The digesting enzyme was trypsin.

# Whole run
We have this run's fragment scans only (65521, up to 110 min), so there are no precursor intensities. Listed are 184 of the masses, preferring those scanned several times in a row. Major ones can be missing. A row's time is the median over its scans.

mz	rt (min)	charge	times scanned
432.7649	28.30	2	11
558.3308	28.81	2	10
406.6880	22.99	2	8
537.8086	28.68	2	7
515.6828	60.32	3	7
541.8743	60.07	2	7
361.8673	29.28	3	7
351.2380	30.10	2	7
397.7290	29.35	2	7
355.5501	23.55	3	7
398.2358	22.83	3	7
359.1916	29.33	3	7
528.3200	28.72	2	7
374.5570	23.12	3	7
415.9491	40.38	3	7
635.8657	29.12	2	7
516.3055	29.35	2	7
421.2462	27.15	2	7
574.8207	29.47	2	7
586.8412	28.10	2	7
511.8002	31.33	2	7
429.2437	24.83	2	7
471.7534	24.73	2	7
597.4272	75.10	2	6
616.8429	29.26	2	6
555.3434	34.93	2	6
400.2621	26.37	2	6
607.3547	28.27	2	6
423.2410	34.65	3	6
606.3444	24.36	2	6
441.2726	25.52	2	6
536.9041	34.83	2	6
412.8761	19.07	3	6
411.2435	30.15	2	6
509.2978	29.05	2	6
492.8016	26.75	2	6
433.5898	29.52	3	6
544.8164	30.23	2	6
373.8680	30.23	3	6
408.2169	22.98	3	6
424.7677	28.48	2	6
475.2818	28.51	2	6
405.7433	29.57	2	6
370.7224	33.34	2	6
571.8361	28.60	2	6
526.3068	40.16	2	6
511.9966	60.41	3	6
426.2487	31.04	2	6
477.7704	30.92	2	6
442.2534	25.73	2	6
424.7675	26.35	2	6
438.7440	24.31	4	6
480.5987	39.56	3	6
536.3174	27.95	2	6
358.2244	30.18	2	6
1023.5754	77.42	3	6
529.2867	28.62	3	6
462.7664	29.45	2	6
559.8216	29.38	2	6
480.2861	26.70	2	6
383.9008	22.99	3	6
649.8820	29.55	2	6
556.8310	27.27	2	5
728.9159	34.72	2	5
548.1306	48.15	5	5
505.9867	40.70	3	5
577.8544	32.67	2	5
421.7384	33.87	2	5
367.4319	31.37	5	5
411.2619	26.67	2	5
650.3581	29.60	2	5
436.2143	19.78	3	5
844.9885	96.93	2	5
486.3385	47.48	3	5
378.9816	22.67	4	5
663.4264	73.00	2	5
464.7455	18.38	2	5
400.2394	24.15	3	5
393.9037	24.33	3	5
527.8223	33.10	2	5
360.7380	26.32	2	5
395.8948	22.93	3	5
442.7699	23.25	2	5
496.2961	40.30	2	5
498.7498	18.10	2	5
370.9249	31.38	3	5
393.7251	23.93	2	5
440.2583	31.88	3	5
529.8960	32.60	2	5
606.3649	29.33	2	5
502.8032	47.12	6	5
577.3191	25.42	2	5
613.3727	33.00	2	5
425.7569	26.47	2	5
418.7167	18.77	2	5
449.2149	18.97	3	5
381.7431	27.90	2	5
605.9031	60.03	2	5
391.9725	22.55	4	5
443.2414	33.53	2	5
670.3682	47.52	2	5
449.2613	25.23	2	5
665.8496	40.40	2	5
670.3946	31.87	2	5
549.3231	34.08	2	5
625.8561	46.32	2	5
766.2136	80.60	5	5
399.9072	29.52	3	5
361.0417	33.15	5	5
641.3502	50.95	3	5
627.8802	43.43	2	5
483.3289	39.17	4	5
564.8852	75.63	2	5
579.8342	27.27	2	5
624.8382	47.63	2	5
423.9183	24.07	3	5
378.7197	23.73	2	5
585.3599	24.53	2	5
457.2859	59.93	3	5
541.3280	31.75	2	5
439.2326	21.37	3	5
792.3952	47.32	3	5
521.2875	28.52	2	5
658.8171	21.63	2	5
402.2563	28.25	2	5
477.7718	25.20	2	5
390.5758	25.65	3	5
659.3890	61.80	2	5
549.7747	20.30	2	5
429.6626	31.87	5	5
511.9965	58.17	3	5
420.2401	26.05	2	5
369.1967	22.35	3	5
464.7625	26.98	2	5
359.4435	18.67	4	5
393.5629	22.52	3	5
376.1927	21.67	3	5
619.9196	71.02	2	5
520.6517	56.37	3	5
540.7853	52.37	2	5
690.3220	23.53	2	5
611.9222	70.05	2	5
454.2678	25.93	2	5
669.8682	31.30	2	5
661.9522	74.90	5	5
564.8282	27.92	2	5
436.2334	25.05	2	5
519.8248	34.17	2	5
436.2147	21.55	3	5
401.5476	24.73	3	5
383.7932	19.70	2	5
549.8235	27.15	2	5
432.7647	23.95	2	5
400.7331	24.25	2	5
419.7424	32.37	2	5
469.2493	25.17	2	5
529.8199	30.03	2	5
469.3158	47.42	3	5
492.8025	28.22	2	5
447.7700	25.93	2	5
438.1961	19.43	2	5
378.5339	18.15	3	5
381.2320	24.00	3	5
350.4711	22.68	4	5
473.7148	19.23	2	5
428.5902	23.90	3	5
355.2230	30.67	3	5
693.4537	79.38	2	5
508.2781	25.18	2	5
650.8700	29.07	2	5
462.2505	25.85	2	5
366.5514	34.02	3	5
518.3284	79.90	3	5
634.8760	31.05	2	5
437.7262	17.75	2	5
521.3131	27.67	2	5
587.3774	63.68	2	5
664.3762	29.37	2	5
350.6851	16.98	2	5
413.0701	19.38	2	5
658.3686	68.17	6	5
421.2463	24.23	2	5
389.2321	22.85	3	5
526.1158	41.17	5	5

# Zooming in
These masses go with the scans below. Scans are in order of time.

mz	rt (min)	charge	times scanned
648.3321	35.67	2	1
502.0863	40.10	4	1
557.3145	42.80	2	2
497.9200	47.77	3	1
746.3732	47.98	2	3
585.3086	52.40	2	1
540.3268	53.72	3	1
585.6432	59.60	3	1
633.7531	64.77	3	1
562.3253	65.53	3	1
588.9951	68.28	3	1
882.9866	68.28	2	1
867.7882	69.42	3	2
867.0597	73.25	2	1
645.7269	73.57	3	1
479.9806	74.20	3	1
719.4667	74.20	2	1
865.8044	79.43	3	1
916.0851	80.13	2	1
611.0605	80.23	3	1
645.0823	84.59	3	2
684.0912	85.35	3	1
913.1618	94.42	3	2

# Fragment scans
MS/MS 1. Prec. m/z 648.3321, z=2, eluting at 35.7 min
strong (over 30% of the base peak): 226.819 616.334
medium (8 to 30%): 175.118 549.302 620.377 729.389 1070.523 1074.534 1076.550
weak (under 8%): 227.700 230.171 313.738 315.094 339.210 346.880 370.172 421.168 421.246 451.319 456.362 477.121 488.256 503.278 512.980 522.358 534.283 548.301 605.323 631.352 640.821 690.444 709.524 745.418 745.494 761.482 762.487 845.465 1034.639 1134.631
Call: unassigned

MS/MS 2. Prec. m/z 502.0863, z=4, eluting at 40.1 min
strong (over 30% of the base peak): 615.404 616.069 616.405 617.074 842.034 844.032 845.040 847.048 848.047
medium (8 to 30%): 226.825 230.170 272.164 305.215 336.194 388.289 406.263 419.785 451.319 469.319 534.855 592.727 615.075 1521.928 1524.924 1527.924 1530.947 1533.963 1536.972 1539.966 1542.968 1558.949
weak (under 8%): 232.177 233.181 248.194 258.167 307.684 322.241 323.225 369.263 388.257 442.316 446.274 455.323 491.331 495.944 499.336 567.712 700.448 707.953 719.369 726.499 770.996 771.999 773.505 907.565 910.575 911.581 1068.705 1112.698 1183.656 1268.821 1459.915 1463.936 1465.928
Call: (tmtpro)-K(tmtpro)TVANK(tmtpro)K(tmtpro)
P(correct): 0.90
Fragment annotation:
451.319: y1
442.316: y2++
499.336: y3++
1068.705: y4
534.855: y4++
1268.821: y6
369.263: b1++
419.785: b2++
469.319: b3++
305.215: tag ion

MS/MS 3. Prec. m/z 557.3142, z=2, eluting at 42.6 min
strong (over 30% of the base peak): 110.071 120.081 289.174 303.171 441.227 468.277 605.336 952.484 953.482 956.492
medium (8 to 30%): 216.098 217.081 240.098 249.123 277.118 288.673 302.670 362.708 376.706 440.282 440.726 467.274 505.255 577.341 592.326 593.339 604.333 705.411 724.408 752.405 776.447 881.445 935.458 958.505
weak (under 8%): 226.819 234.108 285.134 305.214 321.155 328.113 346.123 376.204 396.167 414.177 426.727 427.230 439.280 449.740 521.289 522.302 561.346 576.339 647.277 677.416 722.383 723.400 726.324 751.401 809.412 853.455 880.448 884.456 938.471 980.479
Call: (tmtpro)-SEALAYR
P(correct): 0.90
Fragment annotation:
522.302: y4
593.339: y5
722.383: y6
521.289: b2
592.326: b3
705.411: b4
776.447: b5
321.155: y2-NH3
677.416: a4
305.214: tag ion

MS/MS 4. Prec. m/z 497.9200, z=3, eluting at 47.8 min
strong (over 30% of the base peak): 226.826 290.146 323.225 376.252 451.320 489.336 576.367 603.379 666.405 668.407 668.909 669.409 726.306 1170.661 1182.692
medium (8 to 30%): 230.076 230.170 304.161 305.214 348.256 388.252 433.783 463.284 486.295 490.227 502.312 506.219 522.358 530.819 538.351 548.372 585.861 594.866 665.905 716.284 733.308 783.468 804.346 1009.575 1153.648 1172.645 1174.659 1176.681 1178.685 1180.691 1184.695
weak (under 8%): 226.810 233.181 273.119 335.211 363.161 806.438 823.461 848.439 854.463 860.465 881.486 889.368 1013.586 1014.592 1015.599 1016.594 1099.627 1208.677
Call: (tmtpro)-AINYGYTDDR
P(correct): 0.98
Fragment annotation:
290.146: y2
506.219: y4
726.306: y6
889.368: y7
376.252: b1
489.336: b2
603.379: b3
823.461: b5
273.119: y2-NH3
806.438: b5-NH3
348.256: a1
305.214: tag ion

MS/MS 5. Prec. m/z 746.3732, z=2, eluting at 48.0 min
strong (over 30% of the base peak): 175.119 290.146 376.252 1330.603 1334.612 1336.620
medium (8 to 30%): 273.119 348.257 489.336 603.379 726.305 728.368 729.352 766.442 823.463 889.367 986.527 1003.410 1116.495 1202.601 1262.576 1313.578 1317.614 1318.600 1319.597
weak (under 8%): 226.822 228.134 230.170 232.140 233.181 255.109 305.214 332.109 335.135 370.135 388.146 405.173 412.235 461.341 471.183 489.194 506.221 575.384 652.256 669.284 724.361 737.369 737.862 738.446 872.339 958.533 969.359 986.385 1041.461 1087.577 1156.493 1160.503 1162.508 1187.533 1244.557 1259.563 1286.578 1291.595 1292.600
Same neutral mass as scan 4, in a different charge state and at about the same time. Recurring here: scan 4's b1, b2, b3, b5, y2, y4, y6 and y7.
Call: (tmtpro)-AINYGYTDDR
P(correct): 0.99
Fragment annotation:
175.119: y1
290.146: y2
405.173: y3
506.221: y4
669.284: y5
726.305: y6
889.367: y7
1003.410: y8
1116.495: y9
376.252: b1
489.336: b2
603.379: b3
766.442: b4
823.463: b5
986.527: b6
1087.577: b7
1202.601: b8
273.119: y2-NH3
388.146: y3-NH3
489.194: y4-NH3
652.256: y5-NH3
872.339: y7-NH3
986.385: y8-NH3
348.257: a1
461.341: a2
575.384: a3
738.446: a4
958.533: a6
737.369: prec-H2O++
737.862: prec-NH3++
228.134: int. IN
332.109: int. TDD
335.135: int. NYG
305.214: tag ion

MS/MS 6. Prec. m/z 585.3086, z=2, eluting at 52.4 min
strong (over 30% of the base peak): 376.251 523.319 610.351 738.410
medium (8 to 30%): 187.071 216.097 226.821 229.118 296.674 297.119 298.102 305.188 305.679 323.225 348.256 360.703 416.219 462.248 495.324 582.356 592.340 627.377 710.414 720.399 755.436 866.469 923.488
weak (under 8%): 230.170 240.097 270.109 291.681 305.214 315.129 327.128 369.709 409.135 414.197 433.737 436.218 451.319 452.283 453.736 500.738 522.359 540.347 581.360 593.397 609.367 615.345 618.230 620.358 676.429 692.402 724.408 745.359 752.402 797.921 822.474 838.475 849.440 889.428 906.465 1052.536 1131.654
Call: (tmtpro)-AFSQQGEV
P(correct): 0.95
Fragment annotation:
376.251: b1
523.319: b2
610.351: b3
738.410: b4
866.469: b5
923.488: b6
1052.536: b7
229.118: y2-H2O
414.197: y4-H2O
592.340: b3-H2O
720.399: b4-H2O
849.440: b5-NH3
906.465: b6-NH3
348.256: a1
495.324: a2
582.356: a3
710.414: a4
838.475: a5
187.071: int. GE
216.097: int. SQ
297.119: int. QGE-H2O
315.129: int. QGE
305.214: tag ion

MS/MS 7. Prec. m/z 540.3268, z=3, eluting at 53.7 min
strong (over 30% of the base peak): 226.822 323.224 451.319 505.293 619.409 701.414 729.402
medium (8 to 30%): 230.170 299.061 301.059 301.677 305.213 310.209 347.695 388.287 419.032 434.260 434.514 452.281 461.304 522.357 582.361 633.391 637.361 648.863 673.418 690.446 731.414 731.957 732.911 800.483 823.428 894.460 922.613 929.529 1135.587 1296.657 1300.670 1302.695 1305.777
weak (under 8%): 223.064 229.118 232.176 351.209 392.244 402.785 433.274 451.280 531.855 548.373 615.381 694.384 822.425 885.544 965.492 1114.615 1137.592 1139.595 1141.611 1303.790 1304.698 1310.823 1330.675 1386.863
Call: (tmtpro)-EAPVVEAPAK(tmtpro)
P(correct): 0.99
Fragment annotation:
451.319: y1
522.357: y2
619.409: y3
310.209: y3++
690.446: y4
434.260: b1
505.293: b2
701.414: b4
800.483: b5
929.529: b6
673.418: y4-NH3
305.213: tag ion

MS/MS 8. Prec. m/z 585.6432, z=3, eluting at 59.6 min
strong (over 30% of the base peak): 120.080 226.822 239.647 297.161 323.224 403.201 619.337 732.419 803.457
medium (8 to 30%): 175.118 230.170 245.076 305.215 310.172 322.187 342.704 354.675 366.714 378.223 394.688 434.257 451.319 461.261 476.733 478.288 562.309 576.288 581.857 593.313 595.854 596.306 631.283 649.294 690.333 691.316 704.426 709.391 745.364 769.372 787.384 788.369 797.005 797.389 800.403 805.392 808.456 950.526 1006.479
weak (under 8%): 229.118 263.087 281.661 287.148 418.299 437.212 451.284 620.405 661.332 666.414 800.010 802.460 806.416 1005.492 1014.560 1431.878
Call: (tmtpro)-EQGIAFPN(deam)DFRR
P(correct): 0.99
Fragment annotation:
175.118: y1
478.288: y3
239.647: y3++
593.313: y4
297.161: y4++
354.675: y5++
805.392: y6
403.201: y6++
476.733: y7++
661.332: y11++
434.257: b1
562.309: b2
619.337: b3
732.419: b4
803.457: b5
950.526: b6
461.261: y3-NH3
576.288: y4-NH3
690.333: y5-H2O
691.316: y5-NH3
787.384: y6-H2O
788.369: y6-NH3
394.688: y6-NH3++
1005.492: y8-H2O
1006.479: y8-NH3
704.426: a4
631.283: int. PN(deam)DFR
120.080: F immonium
305.215: tag ion

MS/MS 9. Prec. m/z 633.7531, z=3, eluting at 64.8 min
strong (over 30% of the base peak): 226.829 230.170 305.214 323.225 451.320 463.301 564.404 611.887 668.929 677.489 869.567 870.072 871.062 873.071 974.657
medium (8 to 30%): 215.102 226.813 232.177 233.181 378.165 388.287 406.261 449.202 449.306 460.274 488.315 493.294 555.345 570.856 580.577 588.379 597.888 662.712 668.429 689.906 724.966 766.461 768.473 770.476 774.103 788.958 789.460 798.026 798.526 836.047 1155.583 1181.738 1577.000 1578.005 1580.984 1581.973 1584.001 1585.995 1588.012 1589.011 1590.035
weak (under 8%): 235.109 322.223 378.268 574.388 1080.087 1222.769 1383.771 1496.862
Call: (tmtpro)-TSK(tmtpro)PSLILK(tmtpro)
P(correct): 0.99
Fragment annotation:
451.320: y1
564.404: y2
677.489: y3
974.657: y6
406.261: b1
493.294: b2
463.301: b3++
555.345: b5++
1222.769: b6
611.887: b6++
668.429: b7++
724.966: b8++
378.268: a1
305.214: tag ion
668.929: b7++ iso1

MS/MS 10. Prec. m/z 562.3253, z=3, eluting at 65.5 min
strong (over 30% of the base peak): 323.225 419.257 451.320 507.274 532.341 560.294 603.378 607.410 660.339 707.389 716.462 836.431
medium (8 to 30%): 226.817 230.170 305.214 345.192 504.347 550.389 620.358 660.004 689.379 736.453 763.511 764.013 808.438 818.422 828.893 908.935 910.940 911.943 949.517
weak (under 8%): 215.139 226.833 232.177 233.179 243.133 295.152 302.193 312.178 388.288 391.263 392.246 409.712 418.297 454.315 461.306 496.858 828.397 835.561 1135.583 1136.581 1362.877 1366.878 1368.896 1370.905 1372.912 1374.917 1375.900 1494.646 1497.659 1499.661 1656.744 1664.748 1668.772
Call: (tmtpro)-SDLSELEGVK(tmtpro)
P(correct): 0.99
Fragment annotation:
451.320: y1
550.389: y2
607.410: y3
736.453: y4
392.246: b1
507.274: b2
620.358: b3
707.389: b4
836.431: b5
949.517: b6
1135.583: b8
689.379: b4-H2O
818.422: b5-H2O
808.438: a5
305.214: tag ion
1136.581: b8 iso1

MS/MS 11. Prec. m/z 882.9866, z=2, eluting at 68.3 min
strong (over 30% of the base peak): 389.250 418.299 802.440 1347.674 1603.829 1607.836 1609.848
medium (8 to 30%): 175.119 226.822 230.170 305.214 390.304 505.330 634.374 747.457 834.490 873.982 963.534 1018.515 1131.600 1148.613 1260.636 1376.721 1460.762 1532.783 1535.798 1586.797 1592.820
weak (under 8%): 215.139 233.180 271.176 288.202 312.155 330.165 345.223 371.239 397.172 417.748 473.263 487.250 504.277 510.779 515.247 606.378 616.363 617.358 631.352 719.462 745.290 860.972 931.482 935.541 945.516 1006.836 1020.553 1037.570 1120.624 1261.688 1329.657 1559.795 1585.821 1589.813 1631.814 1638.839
Call: (tmtpro)-ISELSEGQIDTLR
P(correct): 0.99
Fragment annotation:
175.119: y1
288.202: y2
389.250: y3
504.277: y4
617.358: y5
802.440: y7
931.482: y8
1018.515: y9
1131.600: y10
1260.636: y11
1347.674: y12
418.299: b1
505.330: b2
634.374: b3
747.457: b4
834.490: b5
963.534: b6
1020.553: b7
1148.613: b8
1261.688: b9
1376.721: b10
271.176: y2-NH3
371.239: y3-H2O
487.250: y4-NH3
1329.657: y12-H2O
616.363: b3-H2O
945.516: b6-H2O
390.304: a1
606.378: a3
719.462: a4
935.541: a6
873.982: prec-H2O++
215.139: int. TL
312.155: int. SEL-H2O
330.165: int. SEL
305.214: tag ion

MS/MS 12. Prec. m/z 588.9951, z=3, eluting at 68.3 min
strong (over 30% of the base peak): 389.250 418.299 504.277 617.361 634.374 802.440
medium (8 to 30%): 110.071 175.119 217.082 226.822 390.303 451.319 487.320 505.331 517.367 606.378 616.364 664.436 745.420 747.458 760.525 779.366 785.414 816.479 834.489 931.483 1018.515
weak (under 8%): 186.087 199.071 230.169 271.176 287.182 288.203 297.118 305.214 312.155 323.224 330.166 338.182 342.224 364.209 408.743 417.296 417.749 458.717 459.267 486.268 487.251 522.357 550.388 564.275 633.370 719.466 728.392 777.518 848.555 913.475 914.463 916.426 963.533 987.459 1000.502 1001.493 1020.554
The same neutral mass as scan 11, at another charge and at about the same time. Recurring here: that scan's y1, y2, y3, y4, y5, y7, y8 and y9.
Call: (tmtpro)-ISELSEGQIDTLR
P(correct): 0.99
Fragment annotation:
175.119: y1
288.203: y2
389.250: y3
504.277: y4
617.361: y5
745.420: y6
802.440: y7
931.483: y8
1018.515: y9
418.299: b1
505.331: b2
634.374: b3
747.458: b4
834.489: b5
963.533: b6
1020.554: b7
271.176: y2-NH3
486.268: y4-H2O
487.251: y4-NH3
728.392: y6-NH3
364.209: y6-H2O++
785.414: y7-NH3
913.475: y8-H2O
914.463: y8-NH3
1000.502: y9-H2O
1001.493: y9-NH3
487.320: b2-H2O
616.364: b3-H2O
816.479: b5-H2O
390.303: a1
606.378: a3
719.466: a4
186.087: int. GQ
199.071: int. SE-H2O
217.082: int. SE
312.155: int. SEL-H2O
330.166: int. SEL
305.214: tag ion

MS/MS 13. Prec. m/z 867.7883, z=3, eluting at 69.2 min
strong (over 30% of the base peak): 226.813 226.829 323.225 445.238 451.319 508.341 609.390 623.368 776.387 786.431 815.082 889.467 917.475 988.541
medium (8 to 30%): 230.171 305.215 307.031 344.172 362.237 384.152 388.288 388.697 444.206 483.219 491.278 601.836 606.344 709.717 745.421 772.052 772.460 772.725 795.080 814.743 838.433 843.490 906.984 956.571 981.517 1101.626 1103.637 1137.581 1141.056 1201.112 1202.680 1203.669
Call: (tmtpro)-GENGNLVITPDGNVMYN(deam)GK(tmtpro)
P(correct): 0.99
Fragment annotation:
451.319: y1
508.341: y2
623.368: y3
786.431: y4
917.475: y5
362.237: b1
491.278: b2
776.387: b5
889.467: b6
988.541: b7
1101.626: b8
1202.680: b9
606.344: y3-NH3
384.152: int. PDGN
483.219: int. PDGNV
305.215: tag ion

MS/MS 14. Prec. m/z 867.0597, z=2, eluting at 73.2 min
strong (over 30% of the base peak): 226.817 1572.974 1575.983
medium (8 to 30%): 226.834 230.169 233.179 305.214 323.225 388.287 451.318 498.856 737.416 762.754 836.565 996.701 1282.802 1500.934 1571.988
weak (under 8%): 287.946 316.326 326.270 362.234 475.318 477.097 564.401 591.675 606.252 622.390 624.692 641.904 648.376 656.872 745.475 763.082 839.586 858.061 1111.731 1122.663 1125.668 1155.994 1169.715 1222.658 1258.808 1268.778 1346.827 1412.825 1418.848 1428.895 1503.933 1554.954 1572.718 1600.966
Call: (tmtpro)-GLFDK(tmtpro)LK(tmtpro)
P(correct): 0.99
Fragment annotation:
451.318: y1
564.401: y2
996.701: y3
1111.731: y4
1258.808: y5
362.234: b1
475.318: b2
622.390: b3
737.416: b4
1169.715: b5
1282.802: b6
641.904: b6++
858.061: prec-H2O++
305.214: tag ion

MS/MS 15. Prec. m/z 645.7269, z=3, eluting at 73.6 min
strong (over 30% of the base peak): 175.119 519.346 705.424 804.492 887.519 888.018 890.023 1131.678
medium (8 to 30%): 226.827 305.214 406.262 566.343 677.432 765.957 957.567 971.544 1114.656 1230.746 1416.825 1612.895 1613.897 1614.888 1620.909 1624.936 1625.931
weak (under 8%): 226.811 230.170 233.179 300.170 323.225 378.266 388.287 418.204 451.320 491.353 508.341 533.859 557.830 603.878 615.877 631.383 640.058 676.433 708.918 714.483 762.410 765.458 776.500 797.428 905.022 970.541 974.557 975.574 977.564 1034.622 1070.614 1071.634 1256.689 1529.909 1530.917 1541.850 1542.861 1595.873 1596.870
Call: (tmtpro)-TLWVPALK(tmtpro)QDR
P(correct): 0.99
Fragment annotation:
175.119: y1
418.204: y3
1034.622: y6
1131.678: y7
566.343: y7++
1230.746: y8
615.877: y8++
1416.825: y9
708.918: y9++
1529.909: y10
765.458: y10++
406.262: b1
519.346: b2
705.424: b3
804.492: b4
1114.656: y7-NH3
557.830: y7-NH3++
378.266: a1
491.353: a2
677.432: a3
776.500: a4
300.170: int. LW
714.483: int. PALK(tmtpro)
957.567: int. PALK(tmtpro)QD
305.214: tag ion
765.957: y10++ iso1
1530.917: y10 iso1

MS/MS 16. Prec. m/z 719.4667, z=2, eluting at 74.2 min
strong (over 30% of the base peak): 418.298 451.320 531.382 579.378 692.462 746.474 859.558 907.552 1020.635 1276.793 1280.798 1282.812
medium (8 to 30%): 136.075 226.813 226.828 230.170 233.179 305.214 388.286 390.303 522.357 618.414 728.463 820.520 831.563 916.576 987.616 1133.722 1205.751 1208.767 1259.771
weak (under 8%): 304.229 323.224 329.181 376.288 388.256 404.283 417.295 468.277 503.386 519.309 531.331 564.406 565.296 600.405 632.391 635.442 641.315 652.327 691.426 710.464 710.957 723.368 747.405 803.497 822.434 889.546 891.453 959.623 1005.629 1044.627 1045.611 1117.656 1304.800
Call: (tmtpro)-LLSQLGAK(tmtpro)
P(correct): 0.99
Fragment annotation:
451.320: y1
522.357: y2
579.378: y3
692.462: y4
820.520: y5
907.552: y6
1020.635: y7
418.298: b1
531.382: b2
618.414: b3
746.474: b4
859.558: b5
916.576: b6
987.616: b7
803.497: y5-NH3
889.546: y6-H2O
600.405: b3-H2O
728.463: b4-H2O
390.303: a1
503.386: a2
831.563: a5
959.623: a7
710.464: prec-H2O++
710.957: prec-NH3++
329.181: int. LSQ
305.214: tag ion

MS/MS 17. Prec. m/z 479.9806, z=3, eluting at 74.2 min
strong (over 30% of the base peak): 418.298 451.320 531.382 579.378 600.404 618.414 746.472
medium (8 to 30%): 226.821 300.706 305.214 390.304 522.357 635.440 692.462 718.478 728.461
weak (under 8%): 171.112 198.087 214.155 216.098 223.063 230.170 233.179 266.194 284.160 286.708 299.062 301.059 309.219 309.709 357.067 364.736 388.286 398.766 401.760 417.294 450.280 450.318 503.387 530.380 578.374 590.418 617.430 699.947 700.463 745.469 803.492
Same neutral mass as scan 16, in a different charge state and at about the same time. Shared peaks include that scan's b1, b2, b3, b4, y1, y2, y3 and y4.
Call: (tmtpro)-LLSQLGAK(tmtpro)
P(correct): 0.99
Fragment annotation:
451.320: y1
522.357: y2
579.378: y3
692.462: y4
418.298: b1
531.382: b2
618.414: b3
746.472: b4
803.492: y5-NH3
600.404: b3-H2O
728.461: b4-H2O
390.304: a1
503.387: a2
590.418: a3
718.478: a4
171.112: int. LG
198.087: int. SQ-H2O
216.098: int. SQ
305.214: tag ion

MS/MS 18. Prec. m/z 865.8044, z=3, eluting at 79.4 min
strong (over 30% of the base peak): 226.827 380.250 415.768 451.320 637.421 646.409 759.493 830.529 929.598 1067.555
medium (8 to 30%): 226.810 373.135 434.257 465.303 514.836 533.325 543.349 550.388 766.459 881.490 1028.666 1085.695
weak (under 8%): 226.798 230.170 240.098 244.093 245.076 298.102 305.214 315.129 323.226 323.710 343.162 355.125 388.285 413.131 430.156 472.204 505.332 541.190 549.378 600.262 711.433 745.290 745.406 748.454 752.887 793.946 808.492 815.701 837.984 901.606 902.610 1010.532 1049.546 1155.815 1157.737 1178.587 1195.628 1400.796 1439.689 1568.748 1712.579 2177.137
Call: (tmtpro)-EVIIAVVGADEQGEDESVK(tmtpro)
P(correct): 0.99
Fragment annotation:
451.320: y1
550.388: y2
637.421: y3
766.459: y4
881.490: y5
1010.532: y6
1067.555: y7
1439.689: y10
434.257: b1
533.325: b2
646.409: b3
759.493: b4
830.529: b5
929.598: b6
1028.666: b7
1085.695: b8
1400.796: b11
748.454: y4-H2O
1049.546: y7-H2O
1178.587: y8-NH3
505.332: a2
901.606: a6
244.093: int. GAD
245.076: int. DE
315.129: int. EQG
343.162: int. VGAD
355.125: int. DEQ-H2O
373.135: int. DEQ
430.156: int. DEQG
305.214: tag ion
902.610: a6 iso1

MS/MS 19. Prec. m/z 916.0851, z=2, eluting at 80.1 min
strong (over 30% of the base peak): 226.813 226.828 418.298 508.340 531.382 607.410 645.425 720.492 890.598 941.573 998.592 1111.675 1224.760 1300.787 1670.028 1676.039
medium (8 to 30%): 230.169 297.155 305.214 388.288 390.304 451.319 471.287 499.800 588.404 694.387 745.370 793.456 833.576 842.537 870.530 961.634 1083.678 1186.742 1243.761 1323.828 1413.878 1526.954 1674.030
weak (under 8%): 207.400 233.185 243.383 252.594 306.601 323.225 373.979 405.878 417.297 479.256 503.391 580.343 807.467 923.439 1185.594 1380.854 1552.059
Call: (tmtpro)-LLGGPQAGIIVGK(tmtpro)
P(correct): 0.99
Fragment annotation:
451.319: y1
508.340: y2
607.410: y3
720.492: y4
833.576: y5
890.598: y6
961.634: y7
1186.742: y9
1243.761: y10
1300.787: y11
1413.878: y12
418.298: b1
531.382: b2
588.404: b3
645.425: b4
870.530: b6
941.573: b7
998.592: b8
1111.675: b9
1224.760: b10
1323.828: b11
1380.854: b12
390.304: a1
503.391: a2
842.537: a6
1083.678: a9
297.155: int. PQA
580.343: int. PQAGII
305.214: tag ion

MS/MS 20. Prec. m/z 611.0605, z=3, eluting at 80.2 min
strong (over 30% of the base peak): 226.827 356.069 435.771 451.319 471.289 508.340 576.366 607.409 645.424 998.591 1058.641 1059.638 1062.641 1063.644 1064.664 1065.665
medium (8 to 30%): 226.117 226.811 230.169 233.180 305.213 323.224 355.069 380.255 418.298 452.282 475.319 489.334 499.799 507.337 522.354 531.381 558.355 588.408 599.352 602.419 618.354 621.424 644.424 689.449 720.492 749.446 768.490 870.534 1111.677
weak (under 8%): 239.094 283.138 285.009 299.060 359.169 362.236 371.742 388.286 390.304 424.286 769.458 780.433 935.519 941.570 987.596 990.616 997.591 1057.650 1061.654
The same neutral mass as scan 19, in a different charge state and at about the same time. Recurring here: scan 19's b6, b7, b8, b9, y1, y2, y3 and y4.
Call: (tmtpro)-LLGGPQAGIIVGK(tmtpro)
P(correct): 0.99
Fragment annotation:
451.319: y1
508.340: y2
607.409: y3
720.492: y4
418.298: b1
531.381: b2
588.408: b3
645.424: b4
870.534: b6
941.570: b7
998.591: b8
1111.677: b9
390.304: a1
283.138: int. GPQ
305.213: tag ion

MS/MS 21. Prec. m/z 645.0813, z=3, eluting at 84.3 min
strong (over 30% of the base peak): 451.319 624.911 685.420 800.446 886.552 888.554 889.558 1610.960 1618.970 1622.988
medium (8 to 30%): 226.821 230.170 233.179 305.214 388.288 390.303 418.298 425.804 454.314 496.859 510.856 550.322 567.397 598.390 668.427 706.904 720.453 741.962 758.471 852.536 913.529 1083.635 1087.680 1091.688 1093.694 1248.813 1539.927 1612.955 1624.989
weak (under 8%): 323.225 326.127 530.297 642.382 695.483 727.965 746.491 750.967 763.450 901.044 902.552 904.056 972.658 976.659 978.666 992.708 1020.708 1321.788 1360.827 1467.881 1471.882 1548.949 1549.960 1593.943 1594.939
Call: (tmtpro)-LK(tmtpro)GILDSFK(tmtpro)
P(correct): 0.99
Fragment annotation:
451.319: y1
598.390: y2
685.420: y3
800.446: y4
913.529: y5
1083.635: y7
758.471: y8++
418.298: b1
425.804: b2++
454.314: b3++
1020.708: b4
510.856: b4++
567.397: b5++
1248.813: b6
624.911: b6++
668.427: b7++
741.962: b8++
390.303: a1
992.708: a4
305.214: tag ion

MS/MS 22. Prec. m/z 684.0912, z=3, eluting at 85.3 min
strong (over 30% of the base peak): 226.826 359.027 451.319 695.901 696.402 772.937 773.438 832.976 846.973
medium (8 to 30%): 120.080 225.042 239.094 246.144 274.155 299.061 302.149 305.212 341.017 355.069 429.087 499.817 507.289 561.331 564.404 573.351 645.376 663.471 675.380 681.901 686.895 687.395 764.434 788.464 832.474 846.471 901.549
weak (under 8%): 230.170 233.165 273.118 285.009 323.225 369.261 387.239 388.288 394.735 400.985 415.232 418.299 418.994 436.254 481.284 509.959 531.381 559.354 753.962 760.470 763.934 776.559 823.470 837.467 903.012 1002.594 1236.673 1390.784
Call: (tmtpro)-MAPALLTGNTIVIK(tmtpro)
P(correct): 0.99
Fragment annotation:
451.319: y1
564.404: y2
663.471: y3
776.559: y4
436.254: b1
507.289: b2
675.380: b4
788.464: b5
901.549: b6
1002.594: b7
760.470: a5
305.212: tag ion

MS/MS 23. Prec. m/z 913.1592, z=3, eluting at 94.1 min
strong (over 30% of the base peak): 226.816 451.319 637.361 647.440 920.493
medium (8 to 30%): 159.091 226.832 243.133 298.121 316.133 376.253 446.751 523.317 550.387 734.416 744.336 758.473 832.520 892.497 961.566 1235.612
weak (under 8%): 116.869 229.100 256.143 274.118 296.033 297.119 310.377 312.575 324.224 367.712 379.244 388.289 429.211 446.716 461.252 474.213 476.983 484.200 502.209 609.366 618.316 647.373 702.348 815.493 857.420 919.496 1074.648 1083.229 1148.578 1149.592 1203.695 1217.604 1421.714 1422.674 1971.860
Call: (tmtpro)-AFNPWPMSWLEIEGQPVK(tmtpro)
P(correct): 0.99
Fragment annotation:
451.319: y1
550.387: y2
647.440: y3
324.224: y3++
832.520: y5
961.566: y6
1074.648: y7
1203.695: y8
376.253: b1
523.317: b2
637.361: b3
734.416: b4
920.493: b5
1148.578: b7
1235.612: b8
758.473: y4-NH3
815.493: y5-NH3
1217.604: b8-H2O
609.366: a3
892.497: a5
229.100: int. PM
243.133: int. LE
274.118: int. SW
298.121: int. PMS-H2O
316.133: int. PMS
429.211: int. WLE
502.209: int. WPMS
744.336: int. PMSWLE
159.091: W immonium

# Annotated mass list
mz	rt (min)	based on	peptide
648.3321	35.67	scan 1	no label
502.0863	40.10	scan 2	(tmtpro)-K(tmtpro)TVANK(tmtpro)K(tmtpro)
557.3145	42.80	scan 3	(tmtpro)-SEALAYR
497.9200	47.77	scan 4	(tmtpro)-AINYGYTDDR
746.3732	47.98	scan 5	(tmtpro)-AINYGYTDDR
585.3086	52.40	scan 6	(tmtpro)-AFSQQGEV
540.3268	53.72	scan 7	(tmtpro)-EAPVVEAPAK(tmtpro)
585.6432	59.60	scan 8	(tmtpro)-EQGIAFPN(deam)DFRR
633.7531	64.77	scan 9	(tmtpro)-TSK(tmtpro)PSLILK(tmtpro)
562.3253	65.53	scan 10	(tmtpro)-SDLSELEGVK(tmtpro)
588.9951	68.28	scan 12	(tmtpro)-ISELSEGQIDTLR
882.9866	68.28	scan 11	(tmtpro)-ISELSEGQIDTLR
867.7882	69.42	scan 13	(tmtpro)-GENGNLVITPDGNVMYN(deam)GK(tmtpro)
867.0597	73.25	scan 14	(tmtpro)-GLFDK(tmtpro)LK(tmtpro)
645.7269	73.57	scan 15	(tmtpro)-TLWVPALK(tmtpro)QDR
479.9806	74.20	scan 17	(tmtpro)-LLSQLGAK(tmtpro)
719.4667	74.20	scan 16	(tmtpro)-LLSQLGAK(tmtpro)
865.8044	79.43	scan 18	(tmtpro)-EVIIAVVGADEQGEDESVK(tmtpro)
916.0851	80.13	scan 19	(tmtpro)-LLGGPQAGIIVGK(tmtpro)
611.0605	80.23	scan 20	(tmtpro)-LLGGPQAGIIVGK(tmtpro)
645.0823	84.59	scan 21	(tmtpro)-LK(tmtpro)GILDSFK(tmtpro)
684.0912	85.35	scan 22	(tmtpro)-MAPALLTGNTIVIK(tmtpro)
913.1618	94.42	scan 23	(tmtpro)-AFNPWPMSWLEIEGQPVK(tmtpro)